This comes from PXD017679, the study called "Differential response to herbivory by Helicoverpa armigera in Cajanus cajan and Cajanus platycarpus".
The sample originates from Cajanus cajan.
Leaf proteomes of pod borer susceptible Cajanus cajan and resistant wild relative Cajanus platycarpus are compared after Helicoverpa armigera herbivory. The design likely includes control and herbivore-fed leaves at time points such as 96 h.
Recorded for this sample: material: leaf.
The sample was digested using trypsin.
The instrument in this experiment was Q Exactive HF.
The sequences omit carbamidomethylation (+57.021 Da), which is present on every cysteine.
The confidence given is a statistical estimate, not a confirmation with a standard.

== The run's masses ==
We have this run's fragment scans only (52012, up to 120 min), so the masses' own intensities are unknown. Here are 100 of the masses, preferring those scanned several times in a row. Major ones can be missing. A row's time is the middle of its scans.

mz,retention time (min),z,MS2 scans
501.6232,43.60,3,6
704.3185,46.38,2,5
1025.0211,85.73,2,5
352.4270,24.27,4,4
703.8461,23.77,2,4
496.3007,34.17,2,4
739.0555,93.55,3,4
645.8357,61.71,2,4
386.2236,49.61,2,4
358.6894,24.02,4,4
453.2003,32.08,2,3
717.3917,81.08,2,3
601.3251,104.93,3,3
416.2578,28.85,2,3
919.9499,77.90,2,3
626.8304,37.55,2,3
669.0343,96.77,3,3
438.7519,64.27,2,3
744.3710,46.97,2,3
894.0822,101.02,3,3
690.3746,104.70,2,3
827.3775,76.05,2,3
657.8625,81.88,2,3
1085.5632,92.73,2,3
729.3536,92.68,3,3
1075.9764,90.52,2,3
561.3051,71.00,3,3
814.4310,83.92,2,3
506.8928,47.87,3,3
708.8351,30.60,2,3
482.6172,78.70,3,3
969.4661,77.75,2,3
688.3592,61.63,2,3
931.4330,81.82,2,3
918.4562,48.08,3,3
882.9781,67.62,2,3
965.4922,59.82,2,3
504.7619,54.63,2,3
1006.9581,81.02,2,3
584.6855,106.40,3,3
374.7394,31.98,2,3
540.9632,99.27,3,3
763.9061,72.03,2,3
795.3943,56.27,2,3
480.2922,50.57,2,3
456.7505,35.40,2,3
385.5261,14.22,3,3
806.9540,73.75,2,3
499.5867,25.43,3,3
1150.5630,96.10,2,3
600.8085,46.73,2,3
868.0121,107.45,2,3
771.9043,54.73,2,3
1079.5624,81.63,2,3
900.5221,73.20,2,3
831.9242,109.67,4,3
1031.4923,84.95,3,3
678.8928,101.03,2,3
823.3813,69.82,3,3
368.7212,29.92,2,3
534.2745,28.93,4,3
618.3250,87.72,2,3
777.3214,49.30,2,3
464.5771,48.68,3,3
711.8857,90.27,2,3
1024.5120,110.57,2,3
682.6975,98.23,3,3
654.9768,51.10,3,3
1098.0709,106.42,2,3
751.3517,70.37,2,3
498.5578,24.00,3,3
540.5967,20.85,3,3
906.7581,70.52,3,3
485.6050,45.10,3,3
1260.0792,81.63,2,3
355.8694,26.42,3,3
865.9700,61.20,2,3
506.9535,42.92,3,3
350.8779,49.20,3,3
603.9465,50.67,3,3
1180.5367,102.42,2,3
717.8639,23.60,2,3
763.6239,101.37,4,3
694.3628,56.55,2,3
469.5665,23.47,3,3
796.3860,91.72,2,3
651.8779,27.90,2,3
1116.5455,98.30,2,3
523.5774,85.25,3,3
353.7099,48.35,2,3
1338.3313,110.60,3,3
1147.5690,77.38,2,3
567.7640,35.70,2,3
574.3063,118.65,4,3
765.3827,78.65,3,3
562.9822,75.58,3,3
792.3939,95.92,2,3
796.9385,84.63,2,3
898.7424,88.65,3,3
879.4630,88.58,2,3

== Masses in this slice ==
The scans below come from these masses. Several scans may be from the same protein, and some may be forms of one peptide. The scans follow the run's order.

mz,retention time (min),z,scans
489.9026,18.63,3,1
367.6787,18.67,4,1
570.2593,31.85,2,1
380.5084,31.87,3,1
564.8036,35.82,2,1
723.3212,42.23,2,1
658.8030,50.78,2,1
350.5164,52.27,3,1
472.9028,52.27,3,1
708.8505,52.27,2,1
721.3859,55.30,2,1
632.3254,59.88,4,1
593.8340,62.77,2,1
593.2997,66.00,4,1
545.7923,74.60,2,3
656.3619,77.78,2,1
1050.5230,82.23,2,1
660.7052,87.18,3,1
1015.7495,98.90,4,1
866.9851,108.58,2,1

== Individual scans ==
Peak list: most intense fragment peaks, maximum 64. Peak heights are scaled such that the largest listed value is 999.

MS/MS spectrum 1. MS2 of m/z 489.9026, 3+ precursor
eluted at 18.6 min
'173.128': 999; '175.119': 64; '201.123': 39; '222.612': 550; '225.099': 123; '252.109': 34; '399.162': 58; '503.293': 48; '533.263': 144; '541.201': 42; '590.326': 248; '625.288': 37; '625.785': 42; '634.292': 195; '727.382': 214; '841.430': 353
Matches:
* SISDSHNHSSLQR | 0.99
Protein: Ethanolamine-phosphate cytidylyltransferase (KK1_036219, A0A151RIK4)
Fragment assignments:
| m/z | ion |
|---|---|
| 175.119 | y1 |
| 503.293 | y4 |
| 590.326 | y5 |
| 727.382 | y6 |
| 841.430 | y7 |
| 533.263 | y9 2+ |
| 634.292 | y11 2+ |
| 201.123 | b2 |
| 625.288 | y11-H2O 2+ |
| 625.785 | y11-NH3 2+ |
| 173.128 | a2 |
| 225.099 | int. SH |
| 252.109 | int. HN |

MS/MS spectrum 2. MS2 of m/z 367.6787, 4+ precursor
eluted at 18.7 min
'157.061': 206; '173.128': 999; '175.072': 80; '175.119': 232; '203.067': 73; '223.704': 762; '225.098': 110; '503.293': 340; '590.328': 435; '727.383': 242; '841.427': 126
Same neutral mass as scan 1, in a different charge state and at about the same time. Shared peaks include that scan's y1, y4, y5, y6 and y7.
Matches:
* SISDSHNHSSLQR | 0.90
Protein: Ethanolamine-phosphate cytidylyltransferase (KK1_036219, A0A151RIK4)
Fragment assignments:
| m/z | ion |
|---|---|
| 175.119 | y1 |
| 503.293 | y4 |
| 590.328 | y5 |
| 727.383 | y6 |
| 841.427 | y7 |
| 173.128 | a2 |
| 157.061 | int. SS-H2O |
| 175.072 | int. SS |
| 203.067 | int. SD |
| 225.098 | int. SH |

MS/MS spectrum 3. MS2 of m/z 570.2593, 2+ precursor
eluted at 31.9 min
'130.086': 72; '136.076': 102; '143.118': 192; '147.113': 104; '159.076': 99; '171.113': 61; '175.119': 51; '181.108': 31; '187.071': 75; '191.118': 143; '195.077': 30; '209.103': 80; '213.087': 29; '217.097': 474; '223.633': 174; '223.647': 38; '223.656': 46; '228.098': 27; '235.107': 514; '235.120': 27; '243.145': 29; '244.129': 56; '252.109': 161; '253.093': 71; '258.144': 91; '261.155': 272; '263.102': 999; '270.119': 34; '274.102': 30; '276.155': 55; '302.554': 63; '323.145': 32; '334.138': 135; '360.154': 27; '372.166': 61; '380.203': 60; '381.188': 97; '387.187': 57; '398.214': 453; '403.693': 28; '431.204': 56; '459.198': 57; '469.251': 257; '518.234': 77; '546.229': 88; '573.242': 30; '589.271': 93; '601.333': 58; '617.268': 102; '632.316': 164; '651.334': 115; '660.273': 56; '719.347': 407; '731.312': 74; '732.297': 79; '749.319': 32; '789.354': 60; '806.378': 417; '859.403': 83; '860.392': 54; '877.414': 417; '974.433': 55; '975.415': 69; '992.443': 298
Matches:
* FDASSYAHNK | 0.99
Protein: Polygalacturonase inhibitor 2 (KK1_030422, A0A151RZE1)
Fragment assignments:
| m/z | ion |
|---|---|
| 147.113 | y1 |
| 261.155 | y2 |
| 398.214 | y3 |
| 469.251 | y4 |
| 632.316 | y5 |
| 719.347 | y6 |
| 806.378 | y7 |
| 403.693 | y7 2+ |
| 877.414 | y8 |
| 992.443 | y9 |
| 263.102 | b2 |
| 334.138 | b3 |
| 130.086 | y1-NH3 |
| 243.145 | y2-H2O |
| 244.129 | y2-NH3 |
| 380.203 | y3-H2O |
| 381.188 | y3-NH3 |
| 789.354 | y7-NH3 |
| 859.403 | y8-H2O |
| 860.392 | y8-NH3 |
| 974.433 | y9-H2O |
| 975.415 | y9-NH3 |
| 235.107 | a2 |
| 159.076 | int. AS |
| 181.108 | int. AH-CO |
| 187.071 | int. DA |
| 209.103 | int. AH |
| 252.109 | int. HN |
| 274.102 | int. DAS |
| 323.145 | int. AHN |
| 372.166 | int. YAH |
| 459.198 | int. SYAH |
| 136.076 | immonium Y |

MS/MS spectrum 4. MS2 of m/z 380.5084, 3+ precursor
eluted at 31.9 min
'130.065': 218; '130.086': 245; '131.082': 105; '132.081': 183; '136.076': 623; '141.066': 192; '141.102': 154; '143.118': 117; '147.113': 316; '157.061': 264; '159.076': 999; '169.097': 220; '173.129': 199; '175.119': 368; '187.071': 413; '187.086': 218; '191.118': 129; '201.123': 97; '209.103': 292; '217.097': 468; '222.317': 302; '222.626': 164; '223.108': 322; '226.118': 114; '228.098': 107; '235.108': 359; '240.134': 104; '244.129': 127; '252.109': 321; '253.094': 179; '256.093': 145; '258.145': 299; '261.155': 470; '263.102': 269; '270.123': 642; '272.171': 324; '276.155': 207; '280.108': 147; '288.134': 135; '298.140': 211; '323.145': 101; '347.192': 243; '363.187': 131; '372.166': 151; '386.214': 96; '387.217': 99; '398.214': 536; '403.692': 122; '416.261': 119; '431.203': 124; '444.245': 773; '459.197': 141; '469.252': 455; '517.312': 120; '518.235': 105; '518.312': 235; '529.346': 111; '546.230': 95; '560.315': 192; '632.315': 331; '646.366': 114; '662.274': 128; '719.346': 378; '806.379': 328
The same neutral mass as scan 3, at another charge and at about the same time. Recurring here: that scan's y1, y2, y3, y4, y5, y6, y7 and y7 2+.
Matches:
* FDASSYAHNK | 0.99
Protein: Polygalacturonase inhibitor 2 (KK1_030422, A0A151RZE1)
Fragment assignments:
| m/z | ion |
|---|---|
| 147.113 | y1 |
| 261.155 | y2 |
| 131.082 | y2 2+ |
| 398.214 | y3 |
| 469.252 | y4 |
| 632.315 | y5 |
| 719.346 | y6 |
| 806.379 | y7 |
| 403.692 | y7 2+ |
| 263.102 | b2 |
| 130.086 | y1-NH3 |
| 244.129 | y2-NH3 |
| 235.108 | a2 |
| 323.145 | int. AHN |
| 372.166 | int. YAH |
| 459.197 | int. SYAH |
| 136.076 | immonium Y |

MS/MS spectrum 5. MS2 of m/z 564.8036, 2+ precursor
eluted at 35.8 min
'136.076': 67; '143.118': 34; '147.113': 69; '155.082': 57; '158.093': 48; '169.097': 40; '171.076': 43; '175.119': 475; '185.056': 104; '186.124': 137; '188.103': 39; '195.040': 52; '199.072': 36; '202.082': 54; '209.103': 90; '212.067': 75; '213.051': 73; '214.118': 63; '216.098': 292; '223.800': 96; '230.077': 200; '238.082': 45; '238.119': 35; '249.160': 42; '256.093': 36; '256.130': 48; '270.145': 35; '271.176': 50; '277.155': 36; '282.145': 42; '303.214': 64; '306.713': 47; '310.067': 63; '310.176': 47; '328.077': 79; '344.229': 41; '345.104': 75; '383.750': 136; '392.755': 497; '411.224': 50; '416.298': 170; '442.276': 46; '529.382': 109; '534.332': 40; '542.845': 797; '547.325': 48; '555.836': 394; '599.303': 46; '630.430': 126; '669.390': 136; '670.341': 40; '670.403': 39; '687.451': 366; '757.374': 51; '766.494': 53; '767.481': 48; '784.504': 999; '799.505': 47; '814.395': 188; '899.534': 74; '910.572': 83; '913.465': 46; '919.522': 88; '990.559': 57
Matches:
* DNDPGTIIKR | 0.99
Protein: Rhodanese domain-containing protein (KK1_009809, A0A151TU33)
Fragment assignments:
| m/z | ion |
|---|---|
| 175.119 | y1 |
| 303.214 | y2 |
| 416.298 | y3 |
| 529.382 | y4 |
| 630.430 | y5 |
| 687.451 | y6 |
| 344.229 | y6 2+ |
| 784.504 | y7 |
| 392.755 | y7 2+ |
| 899.534 | y8 |
| 230.077 | b2 |
| 345.104 | b3 |
| 158.093 | y1-NH3 |
| 306.713 | y5-H2O 2+ |
| 766.494 | y7-H2O |
| 767.481 | y7-NH3 |
| 383.750 | y7-H2O 2+ |
| 212.067 | b2-H2O |
| 213.051 | b2-NH3 |
| 328.077 | b3-NH3 |
| 202.082 | a2 |
| 155.082 | int. PG |
| 238.119 | int. PGT-H2O |
| 256.130 | int. PGT |

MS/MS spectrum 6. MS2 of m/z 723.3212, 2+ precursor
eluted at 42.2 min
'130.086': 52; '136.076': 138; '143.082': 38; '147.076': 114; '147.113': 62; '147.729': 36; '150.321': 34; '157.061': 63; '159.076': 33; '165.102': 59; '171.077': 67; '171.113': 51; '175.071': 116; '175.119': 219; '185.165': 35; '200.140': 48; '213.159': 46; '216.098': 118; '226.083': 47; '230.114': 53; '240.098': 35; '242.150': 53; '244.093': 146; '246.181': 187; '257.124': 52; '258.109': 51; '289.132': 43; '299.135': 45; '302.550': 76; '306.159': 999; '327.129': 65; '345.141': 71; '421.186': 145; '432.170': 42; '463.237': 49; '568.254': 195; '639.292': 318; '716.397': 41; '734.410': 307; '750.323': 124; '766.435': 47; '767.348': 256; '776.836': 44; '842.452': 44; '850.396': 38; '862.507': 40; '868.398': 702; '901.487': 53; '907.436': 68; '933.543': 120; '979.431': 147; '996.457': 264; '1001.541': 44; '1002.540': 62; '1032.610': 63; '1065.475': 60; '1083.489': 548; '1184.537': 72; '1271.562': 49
Matches:
* SSSTSQTQAFDMR | 0.99
Protein: Glutathione hydrolase (KK1_015886, A0A151T302)
Fragment assignments:
| m/z | ion |
|---|---|
| 175.119 | y1 |
| 306.159 | y2 |
| 421.186 | y3 |
| 568.254 | y4 |
| 639.292 | y5 |
| 767.348 | y6 |
| 868.398 | y7 |
| 996.457 | y8 |
| 1083.489 | y9 |
| 1184.537 | y10 |
| 1271.562 | y11 |
| 175.071 | b2 |
| 289.132 | y2-NH3 |
| 750.323 | y6-NH3 |
| 850.396 | y7-H2O |
| 979.431 | y8-NH3 |
| 1065.475 | y9-H2O |
| 157.061 | b2-H2O |
| 244.093 | b3-H2O |
| 345.141 | b4-H2O |
| 432.170 | b5-H2O |
| 147.076 | a2 |
| 216.098 | int. SQ |
| 230.114 | int. QT |

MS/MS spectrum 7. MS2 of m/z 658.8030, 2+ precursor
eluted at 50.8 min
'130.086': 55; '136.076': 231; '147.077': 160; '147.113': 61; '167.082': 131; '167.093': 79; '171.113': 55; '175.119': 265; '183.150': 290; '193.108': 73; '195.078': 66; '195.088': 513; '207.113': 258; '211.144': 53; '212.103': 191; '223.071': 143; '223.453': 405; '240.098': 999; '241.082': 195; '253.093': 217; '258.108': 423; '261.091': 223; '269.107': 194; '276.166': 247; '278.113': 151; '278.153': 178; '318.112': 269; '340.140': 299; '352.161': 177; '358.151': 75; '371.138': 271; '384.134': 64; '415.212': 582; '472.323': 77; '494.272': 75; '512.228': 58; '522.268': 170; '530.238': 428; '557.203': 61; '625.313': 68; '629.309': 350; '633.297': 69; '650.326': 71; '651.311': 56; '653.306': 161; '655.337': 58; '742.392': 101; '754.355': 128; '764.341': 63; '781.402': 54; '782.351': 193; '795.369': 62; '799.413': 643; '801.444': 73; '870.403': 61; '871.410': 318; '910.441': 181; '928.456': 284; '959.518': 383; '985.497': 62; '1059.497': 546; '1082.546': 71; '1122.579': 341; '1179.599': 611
Matches:
* EQMEGLVDHMK | 0.99
Protein: Uncharacterized protein (KK1_033195, A0A151RRS7)
Fragment assignments:
| m/z | ion |
|---|---|
| 147.113 | y1 |
| 278.153 | y2 |
| 415.212 | y3 |
| 530.238 | y4 |
| 629.309 | y5 |
| 742.392 | y6 |
| 799.413 | y7 |
| 928.456 | y8 |
| 1059.497 | y9 |
| 258.108 | b2 |
| 130.086 | y1-NH3 |
| 512.228 | y4-H2O |
| 781.402 | y7-H2O |
| 910.441 | y8-H2O |
| 240.098 | b2-H2O |
| 241.082 | b2-NH3 |
| 371.138 | b3-H2O |
| 557.203 | b5-H2O |
| 171.113 | int. GL |
| 253.093 | int. DH |
| 261.091 | int. ME |
| 269.107 | int. HM |
| 318.112 | int. MEG |
| 352.161 | int. VDH |
| 384.134 | int. DHM |

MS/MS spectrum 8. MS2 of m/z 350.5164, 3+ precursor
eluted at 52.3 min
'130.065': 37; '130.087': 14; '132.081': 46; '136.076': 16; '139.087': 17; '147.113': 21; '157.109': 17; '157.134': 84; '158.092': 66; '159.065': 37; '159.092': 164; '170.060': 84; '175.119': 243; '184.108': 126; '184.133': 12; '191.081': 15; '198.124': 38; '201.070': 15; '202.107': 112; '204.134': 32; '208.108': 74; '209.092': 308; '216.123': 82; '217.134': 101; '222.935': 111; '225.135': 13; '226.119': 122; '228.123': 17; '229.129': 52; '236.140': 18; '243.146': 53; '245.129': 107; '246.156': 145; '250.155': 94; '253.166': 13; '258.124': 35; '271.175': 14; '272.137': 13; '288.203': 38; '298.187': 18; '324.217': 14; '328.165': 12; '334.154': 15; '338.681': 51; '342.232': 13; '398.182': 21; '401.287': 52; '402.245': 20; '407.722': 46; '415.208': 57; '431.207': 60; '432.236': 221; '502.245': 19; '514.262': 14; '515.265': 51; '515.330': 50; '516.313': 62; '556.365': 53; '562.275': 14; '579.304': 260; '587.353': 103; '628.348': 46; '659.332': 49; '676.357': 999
Matches:
* MNKPFWAR | 0.99
Protein: Uncharacterized protein (KK1_033195, A0A151RRS7)
Fragment assignments:
| m/z | ion |
|---|---|
| 175.119 | y1 |
| 246.156 | y2 |
| 432.236 | y3 |
| 579.304 | y4 |
| 676.357 | y5 |
| 338.681 | y5 2+ |
| 157.109 | y1-H2O |
| 158.092 | y1-NH3 |
| 229.129 | y2-NH3 |
| 415.208 | y3-NH3 |
| 208.108 | y3-NH3 2+ |
| 562.275 | y4-NH3 |
| 659.332 | y5-NH3 |
| 217.134 | int. PF-CO |
| 243.146 | int. NK |
| 245.129 | int. PF |
| 258.124 | int. WA |
| 334.154 | int. FW |
| 431.207 | int. PFW |
| 502.245 | int. PFWA |
| 159.092 | immonium W |

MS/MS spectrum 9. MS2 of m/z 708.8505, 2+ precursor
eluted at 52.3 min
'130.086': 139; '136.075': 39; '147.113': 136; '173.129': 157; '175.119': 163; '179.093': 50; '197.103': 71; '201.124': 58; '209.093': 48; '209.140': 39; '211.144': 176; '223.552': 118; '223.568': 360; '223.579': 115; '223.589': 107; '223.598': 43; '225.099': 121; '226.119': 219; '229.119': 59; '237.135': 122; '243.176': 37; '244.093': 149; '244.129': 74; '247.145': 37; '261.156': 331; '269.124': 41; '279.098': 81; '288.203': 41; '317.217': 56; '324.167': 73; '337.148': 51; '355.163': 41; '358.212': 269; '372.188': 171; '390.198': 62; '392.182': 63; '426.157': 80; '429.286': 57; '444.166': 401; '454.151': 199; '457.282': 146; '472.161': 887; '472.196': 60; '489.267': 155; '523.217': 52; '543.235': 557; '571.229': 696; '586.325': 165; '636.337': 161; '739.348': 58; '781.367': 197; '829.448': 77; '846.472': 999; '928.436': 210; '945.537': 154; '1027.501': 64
Matches:
* SCSHVPLFVENK | 0.99
Protein: Rhodanese domain-containing protein (KK1_009809, A0A151TU33)
Fragment assignments:
| m/z | ion |
|---|---|
| 147.113 | y1 |
| 261.156 | y2 |
| 390.198 | y3 |
| 489.267 | y4 |
| 636.337 | y5 |
| 846.472 | y7 |
| 945.537 | y8 |
| 472.161 | b4 |
| 571.229 | b5 |
| 781.367 | b7 |
| 928.436 | b8 |
| 1027.501 | b9 |
| 130.086 | y1-NH3 |
| 244.129 | y2-NH3 |
| 372.188 | y3-H2O |
| 829.448 | y7-NH3 |
| 454.151 | b4-H2O |
| 444.166 | a4 |
| 543.235 | a5 |
| 197.103 | int. SH-CO |
| 201.124 | int. VE-CO |
| 209.140 | int. HV-CO |
| 211.144 | int. PL |
| 225.099 | int. SH |
| 229.119 | int. VE |
| 237.135 | int. HV |
| 244.093 | int. EN |
| 247.145 | int. FV |
| 324.167 | int. SHV |
| 358.212 | int. PLF |
| 457.282 | int. VPLF |
| 586.325 | int. PLFVE |

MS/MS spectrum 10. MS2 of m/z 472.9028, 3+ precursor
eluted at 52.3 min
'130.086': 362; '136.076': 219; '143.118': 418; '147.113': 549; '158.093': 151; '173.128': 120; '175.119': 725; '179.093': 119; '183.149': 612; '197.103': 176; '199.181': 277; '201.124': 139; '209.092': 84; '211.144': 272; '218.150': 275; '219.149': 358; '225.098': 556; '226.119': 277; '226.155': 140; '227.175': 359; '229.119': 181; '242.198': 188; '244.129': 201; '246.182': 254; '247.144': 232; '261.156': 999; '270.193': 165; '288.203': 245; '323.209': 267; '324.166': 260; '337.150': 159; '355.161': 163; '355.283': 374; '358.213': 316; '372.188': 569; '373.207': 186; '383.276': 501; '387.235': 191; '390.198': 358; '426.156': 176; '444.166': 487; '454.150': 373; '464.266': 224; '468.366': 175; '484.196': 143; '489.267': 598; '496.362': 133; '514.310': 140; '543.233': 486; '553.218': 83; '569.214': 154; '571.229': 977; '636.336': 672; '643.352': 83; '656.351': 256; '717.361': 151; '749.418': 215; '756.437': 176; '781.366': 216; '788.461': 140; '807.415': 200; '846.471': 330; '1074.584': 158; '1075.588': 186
Same neutral mass as scan 9, in a different charge state and at about the same time. Shared peaks include that scan's b5, b7, y1, y2, y3, y4, y5 and y7.
Matches:
* SCSHVPLFVENK | 0.99
Protein: Rhodanese domain-containing protein (KK1_009809, A0A151TU33)
Fragment assignments:
| m/z | ion |
|---|---|
| 147.113 | y1 |
| 261.156 | y2 |
| 390.198 | y3 |
| 489.267 | y4 |
| 636.336 | y5 |
| 749.418 | y6 |
| 846.471 | y7 |
| 571.229 | b5 |
| 781.366 | b7 |
| 130.086 | y1-NH3 |
| 244.129 | y2-NH3 |
| 372.188 | y3-H2O |
| 464.266 | y8-H2O 2+ |
| 454.150 | b4-H2O |
| 553.218 | b5-H2O |
| 543.233 | a5 |
| 324.166 | int. SHV |
| 358.213 | int. PLF |
| 484.196 | int. CSHV |

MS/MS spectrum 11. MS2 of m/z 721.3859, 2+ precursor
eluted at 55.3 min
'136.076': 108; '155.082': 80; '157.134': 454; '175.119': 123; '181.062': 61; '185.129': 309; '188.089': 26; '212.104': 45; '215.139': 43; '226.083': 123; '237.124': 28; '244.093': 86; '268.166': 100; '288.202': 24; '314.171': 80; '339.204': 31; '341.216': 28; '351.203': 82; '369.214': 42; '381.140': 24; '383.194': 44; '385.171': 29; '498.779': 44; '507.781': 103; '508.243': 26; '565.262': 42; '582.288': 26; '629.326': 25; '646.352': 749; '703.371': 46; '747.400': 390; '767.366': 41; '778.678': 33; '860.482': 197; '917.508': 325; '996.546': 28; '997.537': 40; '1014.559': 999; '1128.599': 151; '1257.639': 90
Matches:
* AIENPGLTPSSSLR | 0.99
Protein: Uncharacterized protein (KK1_033195, A0A151RRS7)
Fragment assignments:
| m/z | ion |
|---|---|
| 175.119 | y1 |
| 288.202 | y2 |
| 646.352 | y6 |
| 747.400 | y7 |
| 860.482 | y8 |
| 917.508 | y9 |
| 1014.559 | y10 |
| 507.781 | y10 2+ |
| 1128.599 | y11 |
| 1257.639 | y12 |
| 629.326 | y12 2+ |
| 185.129 | b2 |
| 314.171 | b3 |
| 582.288 | b6 |
| 996.546 | y10-H2O |
| 997.537 | y10-NH3 |
| 498.779 | y10-H2O 2+ |
| 508.243 | b5-NH3 |
| 565.262 | b6-NH3 |
| 157.134 | a2 |
| 155.082 | int. PG |
| 212.104 | int. NP |
| 215.139 | int. LT |
| 226.083 | int. EN-H2O |
| 244.093 | int. EN |
| 268.166 | int. PGL |
| 369.214 | int. PGLT |

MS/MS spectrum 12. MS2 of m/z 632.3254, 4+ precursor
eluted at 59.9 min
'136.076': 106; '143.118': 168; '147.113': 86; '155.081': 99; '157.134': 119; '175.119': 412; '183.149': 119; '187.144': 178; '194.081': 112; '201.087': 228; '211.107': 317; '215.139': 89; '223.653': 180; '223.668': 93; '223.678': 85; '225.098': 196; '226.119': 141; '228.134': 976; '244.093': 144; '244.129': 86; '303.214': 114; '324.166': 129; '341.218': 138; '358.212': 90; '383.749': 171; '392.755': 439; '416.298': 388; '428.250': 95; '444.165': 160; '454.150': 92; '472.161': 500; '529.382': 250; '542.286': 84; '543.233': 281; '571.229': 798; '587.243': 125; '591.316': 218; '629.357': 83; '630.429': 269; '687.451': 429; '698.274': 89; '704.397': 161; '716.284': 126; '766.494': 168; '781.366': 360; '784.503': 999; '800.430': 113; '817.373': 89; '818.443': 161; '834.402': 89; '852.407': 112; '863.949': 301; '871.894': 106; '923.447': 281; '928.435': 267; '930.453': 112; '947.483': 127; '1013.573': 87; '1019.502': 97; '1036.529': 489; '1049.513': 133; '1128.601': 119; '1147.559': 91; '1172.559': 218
Relative to scan 9, the neutral mass is about 1109.59 Da heavier. Shared peaks include scan 9's b4, b5, b7 and b8.
Matches:
* SCSHVPLFVENKDNDPGTIIKR | 0.99
Protein: Rhodanese domain-containing protein (KK1_009809, A0A151TU33)
Fragment assignments:
| m/z | ion |
|---|---|
| 175.119 | y1 |
| 303.214 | y2 |
| 416.298 | y3 |
| 529.382 | y4 |
| 630.429 | y5 |
| 687.451 | y6 |
| 784.503 | y7 |
| 392.755 | y7 2+ |
| 1013.573 | y9 |
| 1128.601 | y10 |
| 472.161 | b4 |
| 571.229 | b5 |
| 781.366 | b7 |
| 928.435 | b8 |
| 871.894 | b15 2+ |
| 766.494 | y7-H2O |
| 383.749 | y7-H2O 2+ |
| 454.150 | b4-H2O |
| 444.165 | a4 |
| 543.233 | a5 |
| 155.081 | int. PG |
| 187.144 | int. TI-CO |
| 215.139 | int. TI |
| 225.098 | int. SH |
| 244.093 | int. EN |
| 244.129 | int. KD |
| 324.166 | int. SHV |
| 358.212 | int. PLF |

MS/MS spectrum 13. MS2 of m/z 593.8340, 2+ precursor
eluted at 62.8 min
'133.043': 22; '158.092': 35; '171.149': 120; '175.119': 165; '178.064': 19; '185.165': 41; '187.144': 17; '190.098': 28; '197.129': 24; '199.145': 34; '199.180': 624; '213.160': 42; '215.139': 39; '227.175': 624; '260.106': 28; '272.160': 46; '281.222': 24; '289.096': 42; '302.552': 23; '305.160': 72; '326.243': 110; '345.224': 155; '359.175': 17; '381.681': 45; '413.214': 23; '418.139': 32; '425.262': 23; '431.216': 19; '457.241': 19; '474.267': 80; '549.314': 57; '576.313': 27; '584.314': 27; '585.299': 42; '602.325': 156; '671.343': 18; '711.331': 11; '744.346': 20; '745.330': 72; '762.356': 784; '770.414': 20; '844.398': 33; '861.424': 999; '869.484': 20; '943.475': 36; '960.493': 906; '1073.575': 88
Matches:
* LLVVCQEGLR | 0.99
Protein: Rhodanese domain-containing protein (KK1_009809, A0A151TU33)
Fragment assignments:
| m/z | ion |
|---|---|
| 175.119 | y1 |
| 345.224 | y3 |
| 474.267 | y4 |
| 602.325 | y5 |
| 762.356 | y6 |
| 381.681 | y6 2+ |
| 861.424 | y7 |
| 431.216 | y7 2+ |
| 960.493 | y8 |
| 1073.575 | y9 |
| 227.175 | b2 |
| 326.243 | b3 |
| 158.092 | y1-NH3 |
| 457.241 | y4-NH3 |
| 584.314 | y5-H2O |
| 585.299 | y5-NH3 |
| 744.346 | y6-H2O |
| 745.330 | y6-NH3 |
| 844.398 | y7-NH3 |
| 199.180 | a2 |
| 171.149 | int. VV-CO |
| 185.165 | int. LV-CO |
| 199.145 | int. VV |
| 213.160 | int. LV |
| 260.106 | int. VC |
| 289.096 | int. CQ |
| 359.175 | int. VVC |
| 418.139 | int. CQE |
| 133.043 | immonium C(cam) |

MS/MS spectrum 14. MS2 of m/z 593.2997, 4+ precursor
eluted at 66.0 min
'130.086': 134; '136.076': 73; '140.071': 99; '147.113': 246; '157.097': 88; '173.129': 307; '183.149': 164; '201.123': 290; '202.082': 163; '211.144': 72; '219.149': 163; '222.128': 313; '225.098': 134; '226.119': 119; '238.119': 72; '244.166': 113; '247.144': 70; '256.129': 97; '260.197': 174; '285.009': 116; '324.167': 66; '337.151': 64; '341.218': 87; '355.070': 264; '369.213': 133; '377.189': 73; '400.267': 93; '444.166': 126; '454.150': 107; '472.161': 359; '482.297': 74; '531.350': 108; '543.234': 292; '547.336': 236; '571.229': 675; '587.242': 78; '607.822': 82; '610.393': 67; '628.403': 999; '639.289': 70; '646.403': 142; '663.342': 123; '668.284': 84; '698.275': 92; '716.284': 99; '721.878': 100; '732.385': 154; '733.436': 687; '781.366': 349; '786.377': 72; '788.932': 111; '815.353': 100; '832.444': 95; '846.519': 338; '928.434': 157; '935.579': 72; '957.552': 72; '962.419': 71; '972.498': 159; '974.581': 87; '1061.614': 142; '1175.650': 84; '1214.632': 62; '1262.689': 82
Against scan 12, this peptide measures about 156.10 Da lighter. Recurring here: scan 12's b4, b5, b7 and b8. Shifted by that mass: that scan's y2 to 147.113 (y1 here), y3 to 260.197 (y2 here), y6 to 531.350 (y5 here), y7 to 628.403 (y6 here), y10 to 972.498 (y9 here).
Matches:
* SCSHVPLFVENKDNDPGTIIK | 0.99
Protein: Rhodanese domain-containing protein (KK1_009809, A0A151TU33)
Fragment assignments:
| m/z | ion |
|---|---|
| 147.113 | y1 |
| 260.197 | y2 |
| 531.350 | y5 |
| 628.403 | y6 |
| 972.498 | y9 |
| 1214.632 | y11 |
| 607.822 | y11 2+ |
| 721.878 | y13 2+ |
| 472.161 | b4 |
| 571.229 | b5 |
| 668.284 | b6 |
| 781.366 | b7 |
| 928.434 | b8 |
| 130.086 | y1-NH3 |
| 610.393 | y6-H2O |
| 663.342 | y12-H2O 2+ |
| 454.150 | b4-H2O |
| 444.166 | a4 |
| 543.234 | a5 |
| 238.119 | int. PGT-H2O |
| 256.129 | int. PGT |
| 324.167 | int. SHV |
| 369.213 | int. PGTI |
| 482.297 | int. PGTII |

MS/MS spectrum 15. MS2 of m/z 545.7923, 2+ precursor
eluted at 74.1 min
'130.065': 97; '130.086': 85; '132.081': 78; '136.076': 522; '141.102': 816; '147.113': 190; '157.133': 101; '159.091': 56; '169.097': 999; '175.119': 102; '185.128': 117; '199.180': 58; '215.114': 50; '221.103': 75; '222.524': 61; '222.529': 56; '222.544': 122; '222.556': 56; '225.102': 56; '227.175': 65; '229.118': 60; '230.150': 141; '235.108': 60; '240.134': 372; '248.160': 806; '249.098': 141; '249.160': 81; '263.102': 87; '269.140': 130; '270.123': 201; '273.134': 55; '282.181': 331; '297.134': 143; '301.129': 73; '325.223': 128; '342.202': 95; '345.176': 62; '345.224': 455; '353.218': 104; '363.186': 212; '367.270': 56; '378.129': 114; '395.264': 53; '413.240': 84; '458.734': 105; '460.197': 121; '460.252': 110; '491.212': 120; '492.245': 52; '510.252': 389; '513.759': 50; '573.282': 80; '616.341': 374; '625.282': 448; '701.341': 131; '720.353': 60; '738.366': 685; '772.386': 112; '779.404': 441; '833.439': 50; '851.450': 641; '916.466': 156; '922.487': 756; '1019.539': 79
Matches: unknown
Part of the spectrum fits: QWYLQHYGVDIGR/3 at m/z 545.61, with y1 175.119, y3 345.224, y4 460.252, y6 616.341, y7 779.404, y8 916.466

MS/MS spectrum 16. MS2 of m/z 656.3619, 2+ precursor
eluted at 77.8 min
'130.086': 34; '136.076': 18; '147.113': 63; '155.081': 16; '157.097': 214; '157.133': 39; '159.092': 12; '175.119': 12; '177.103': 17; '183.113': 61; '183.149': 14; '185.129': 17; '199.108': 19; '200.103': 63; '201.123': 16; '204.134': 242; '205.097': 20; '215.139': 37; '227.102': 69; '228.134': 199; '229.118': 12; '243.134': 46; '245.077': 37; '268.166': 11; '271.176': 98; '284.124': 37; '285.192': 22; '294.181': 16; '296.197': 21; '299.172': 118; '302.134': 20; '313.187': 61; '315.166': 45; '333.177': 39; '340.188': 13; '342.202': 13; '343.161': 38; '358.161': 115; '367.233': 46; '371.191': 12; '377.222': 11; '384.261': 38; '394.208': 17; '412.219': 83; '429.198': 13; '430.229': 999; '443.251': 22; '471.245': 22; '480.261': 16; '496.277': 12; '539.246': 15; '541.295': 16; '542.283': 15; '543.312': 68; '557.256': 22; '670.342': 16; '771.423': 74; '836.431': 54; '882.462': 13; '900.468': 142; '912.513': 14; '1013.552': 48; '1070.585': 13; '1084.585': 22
Matches:
* VGAAIEDLIPEGK | 0.99
Protein: Uncharacterized protein (KK1_033195, A0A151RRS7)
Fragment assignments:
| m/z | ion |
|---|---|
| 147.113 | y1 |
| 204.134 | y2 |
| 333.177 | y3 |
| 430.229 | y4 |
| 543.312 | y5 |
| 771.423 | y7 |
| 900.468 | y8 |
| 1013.552 | y9 |
| 1084.585 | y10 |
| 157.097 | b2 |
| 228.134 | b3 |
| 299.172 | b4 |
| 541.295 | b6 |
| 130.086 | y1-NH3 |
| 315.166 | y3-H2O |
| 412.219 | y4-H2O |
| 882.462 | y8-H2O |
| 271.176 | a4 |
| 157.133 | int. AI-CO |
| 185.129 | int. AI |
| 199.108 | int. PE-CO |
| 200.103 | int. GAA |
| 201.123 | int. DL-CO |
| 215.139 | int. IE-CO |
| 227.102 | int. PE |
| 229.118 | int. DL |
| 243.134 | int. IE |
| 245.077 | int. ED |
| 284.124 | int. PEG |
| 313.187 | int. GAAI |
| 340.188 | int. IPE |
| 342.202 | int. DLI |
| 358.161 | int. IED |
| 429.198 | int. AIED |
| 471.245 | int. IEDL |

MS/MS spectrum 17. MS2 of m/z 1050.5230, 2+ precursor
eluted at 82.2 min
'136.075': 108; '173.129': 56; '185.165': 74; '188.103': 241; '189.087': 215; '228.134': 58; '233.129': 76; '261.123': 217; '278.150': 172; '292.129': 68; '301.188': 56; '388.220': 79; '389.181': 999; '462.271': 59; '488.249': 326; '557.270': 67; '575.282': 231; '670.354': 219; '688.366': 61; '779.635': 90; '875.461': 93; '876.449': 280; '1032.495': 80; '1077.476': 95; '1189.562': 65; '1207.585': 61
Matches: not identified

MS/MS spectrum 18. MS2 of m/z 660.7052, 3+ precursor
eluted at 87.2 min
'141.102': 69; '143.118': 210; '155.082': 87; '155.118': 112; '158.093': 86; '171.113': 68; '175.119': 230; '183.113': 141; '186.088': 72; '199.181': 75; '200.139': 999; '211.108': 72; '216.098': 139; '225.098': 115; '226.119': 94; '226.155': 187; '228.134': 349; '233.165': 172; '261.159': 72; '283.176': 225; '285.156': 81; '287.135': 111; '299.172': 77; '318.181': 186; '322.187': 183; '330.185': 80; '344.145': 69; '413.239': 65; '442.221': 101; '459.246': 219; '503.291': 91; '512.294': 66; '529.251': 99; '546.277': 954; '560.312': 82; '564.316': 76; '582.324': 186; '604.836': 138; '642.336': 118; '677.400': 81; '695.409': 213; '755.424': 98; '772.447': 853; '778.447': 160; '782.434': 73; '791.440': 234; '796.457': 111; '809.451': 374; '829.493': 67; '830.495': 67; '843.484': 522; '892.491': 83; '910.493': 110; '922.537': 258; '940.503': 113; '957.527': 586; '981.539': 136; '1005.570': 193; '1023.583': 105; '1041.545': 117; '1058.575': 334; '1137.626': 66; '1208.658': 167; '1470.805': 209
Matches: no peptide assigned

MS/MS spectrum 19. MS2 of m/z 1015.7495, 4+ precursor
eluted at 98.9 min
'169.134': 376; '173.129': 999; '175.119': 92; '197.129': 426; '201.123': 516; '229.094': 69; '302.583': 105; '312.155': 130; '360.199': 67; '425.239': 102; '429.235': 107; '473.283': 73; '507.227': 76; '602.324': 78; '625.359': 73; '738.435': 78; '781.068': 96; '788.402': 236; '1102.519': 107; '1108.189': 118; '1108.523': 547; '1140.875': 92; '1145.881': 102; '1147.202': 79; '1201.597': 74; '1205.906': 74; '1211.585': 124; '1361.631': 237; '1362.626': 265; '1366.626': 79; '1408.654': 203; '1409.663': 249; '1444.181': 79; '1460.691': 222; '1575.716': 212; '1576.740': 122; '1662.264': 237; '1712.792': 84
Matches:
* SLLDPVLPSNHAGFYHSAILNTHDVCGENLWELANR | 0.90
Protein: Uncharacterized protein (KK1_033195, A0A151RRS7)
Fragment assignments:
| m/z | ion |
|---|---|
| 175.119 | y1 |
| 360.199 | y3 |
| 473.283 | y4 |
| 602.324 | y5 |
| 788.402 | y6 |
| 1201.597 | y10 |
| 1361.631 | y11 |
| 1460.691 | y12 |
| 1575.716 | y13 |
| 1712.792 | y14 |
| 1408.654 | y24 2+ |
| 1444.181 | y25 2+ |
| 1108.189 | y29 3+ |
| 1145.881 | y30 3+ |
| 201.123 | b2 |
| 429.235 | b4 |
| 625.359 | b6 |
| 738.435 | b7 |
| 173.129 | a2 |
| 169.134 | int. PV-CO |
| 197.129 | int. PV |
| 312.155 | int. DPV |
| 425.239 | int. LDPV |
| 1362.626 | y11 iso1 |

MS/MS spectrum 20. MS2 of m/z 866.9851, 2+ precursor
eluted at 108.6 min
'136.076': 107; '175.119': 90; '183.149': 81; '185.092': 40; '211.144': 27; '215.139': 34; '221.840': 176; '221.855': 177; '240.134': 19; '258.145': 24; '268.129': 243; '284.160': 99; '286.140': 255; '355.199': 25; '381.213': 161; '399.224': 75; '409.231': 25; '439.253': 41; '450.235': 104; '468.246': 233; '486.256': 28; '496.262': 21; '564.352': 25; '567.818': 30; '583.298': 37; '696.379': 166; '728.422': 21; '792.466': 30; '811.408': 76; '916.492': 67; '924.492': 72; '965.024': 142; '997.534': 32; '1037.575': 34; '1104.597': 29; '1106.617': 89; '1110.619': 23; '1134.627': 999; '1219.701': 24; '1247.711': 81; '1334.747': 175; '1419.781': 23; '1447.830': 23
Matches:
* [Acetyl]-AATLSLPIIDLSSPHR | 0.99
Protein: UPF0676 protein C1494.01 family (KK1_001635, A0A151SKW9)
Fragment assignments:
| m/z | ion |
|---|---|
| 175.119 | y1 |
| 409.231 | y3 |
| 496.262 | y4 |
| 583.298 | y5 |
| 696.379 | y6 |
| 811.408 | y7 |
| 924.492 | y8 |
| 1134.627 | y10 |
| 567.818 | y10 2+ |
| 1247.711 | y11 |
| 1334.747 | y12 |
| 1447.830 | y13 |
| 185.092 | b2 |
| 286.140 | b3 |
| 399.224 | b4 |
| 486.256 | b5 |
| 268.129 | b3-H2O |
| 381.213 | b4-H2O |
| 468.246 | b5-H2O |
| 1219.701 | b12-H2O |
| 258.145 | a3 |
| 183.149 | int. LP-CO |
| 211.144 | int. LP |
| 215.139 | int. TL |
| 439.253 | int. PIID |

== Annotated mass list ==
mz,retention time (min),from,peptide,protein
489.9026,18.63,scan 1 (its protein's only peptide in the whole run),SISDSHNHSSLQR,Ethanolamine-phosphate cytidylyltransferase (A0A151RIK4) (rests on one peptide)
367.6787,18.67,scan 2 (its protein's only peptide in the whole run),SISDSHNHSSLQR,Ethanolamine-phosphate cytidylyltransferase (A0A151RIK4) (rests on one peptide)
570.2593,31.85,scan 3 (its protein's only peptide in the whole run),FDASSYAHNK,Polygalacturonase inhibitor 2 (A0A151RZE1) (rests on one peptide)
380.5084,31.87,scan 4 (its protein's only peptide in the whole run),FDASSYAHNK,Polygalacturonase inhibitor 2 (A0A151RZE1) (rests on one peptide)
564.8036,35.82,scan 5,DNDPGTIIKR,Rhodanese domain-containing protein (A0A151TU33)
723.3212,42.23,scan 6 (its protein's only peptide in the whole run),SSSTSQTQAFDMR,Glutathione hydrolase (A0A151T302) (rests on one peptide)
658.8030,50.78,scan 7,EQMEGLVDHMK,Uncharacterized protein (A0A151RRS7)
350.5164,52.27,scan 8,MNKPFWAR,Uncharacterized protein (A0A151RRS7)
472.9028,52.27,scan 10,SCSHVPLFVENK,Rhodanese domain-containing protein (A0A151TU33)
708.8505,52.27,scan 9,SCSHVPLFVENK,Rhodanese domain-containing protein (A0A151TU33)
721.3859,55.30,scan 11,AIENPGLTPSSSLR,Uncharacterized protein (A0A151RRS7)
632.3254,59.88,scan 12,SCSHVPLFVENKDNDPGTIIKR,Rhodanese domain-containing protein (A0A151TU33)
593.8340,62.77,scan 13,LLVVCQEGLR,Rhodanese domain-containing protein (A0A151TU33)
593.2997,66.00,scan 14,SCSHVPLFVENKDNDPGTIIK,Rhodanese domain-containing protein (A0A151TU33)
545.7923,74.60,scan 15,unlabelled,-
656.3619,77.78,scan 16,VGAAIEDLIPEGK,Uncharacterized protein (A0A151RRS7)
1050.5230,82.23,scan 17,unlabelled,-
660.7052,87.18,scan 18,unlabelled,-
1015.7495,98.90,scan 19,SLLDPVLPSNHAGFYHSAILNTHDVCGENLWELANR,Uncharacterized protein (A0A151RRS7)
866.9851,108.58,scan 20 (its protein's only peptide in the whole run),[Acetyl]-AATLSLPIIDLSSPHR,UPF0676 protein C1494.01 family (A0A151SKW9) (rests on one peptide)

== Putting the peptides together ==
- Scans 5, 9, 10, 12, 13 and 14: 5 peptides of Rhodanese domain-containing protein (KK1_009809, A0A151TU33). These scans cover residues 81-102 and 138-147 of its 233 residues.
- Scans 7, 8, 11, 16 and 19: 5 peptides of Uncharacterized protein (KK1_033195, A0A151RRS7). These scans cover residues 183-203, 293-328, 356-369 and 434-444 of its 460 residues.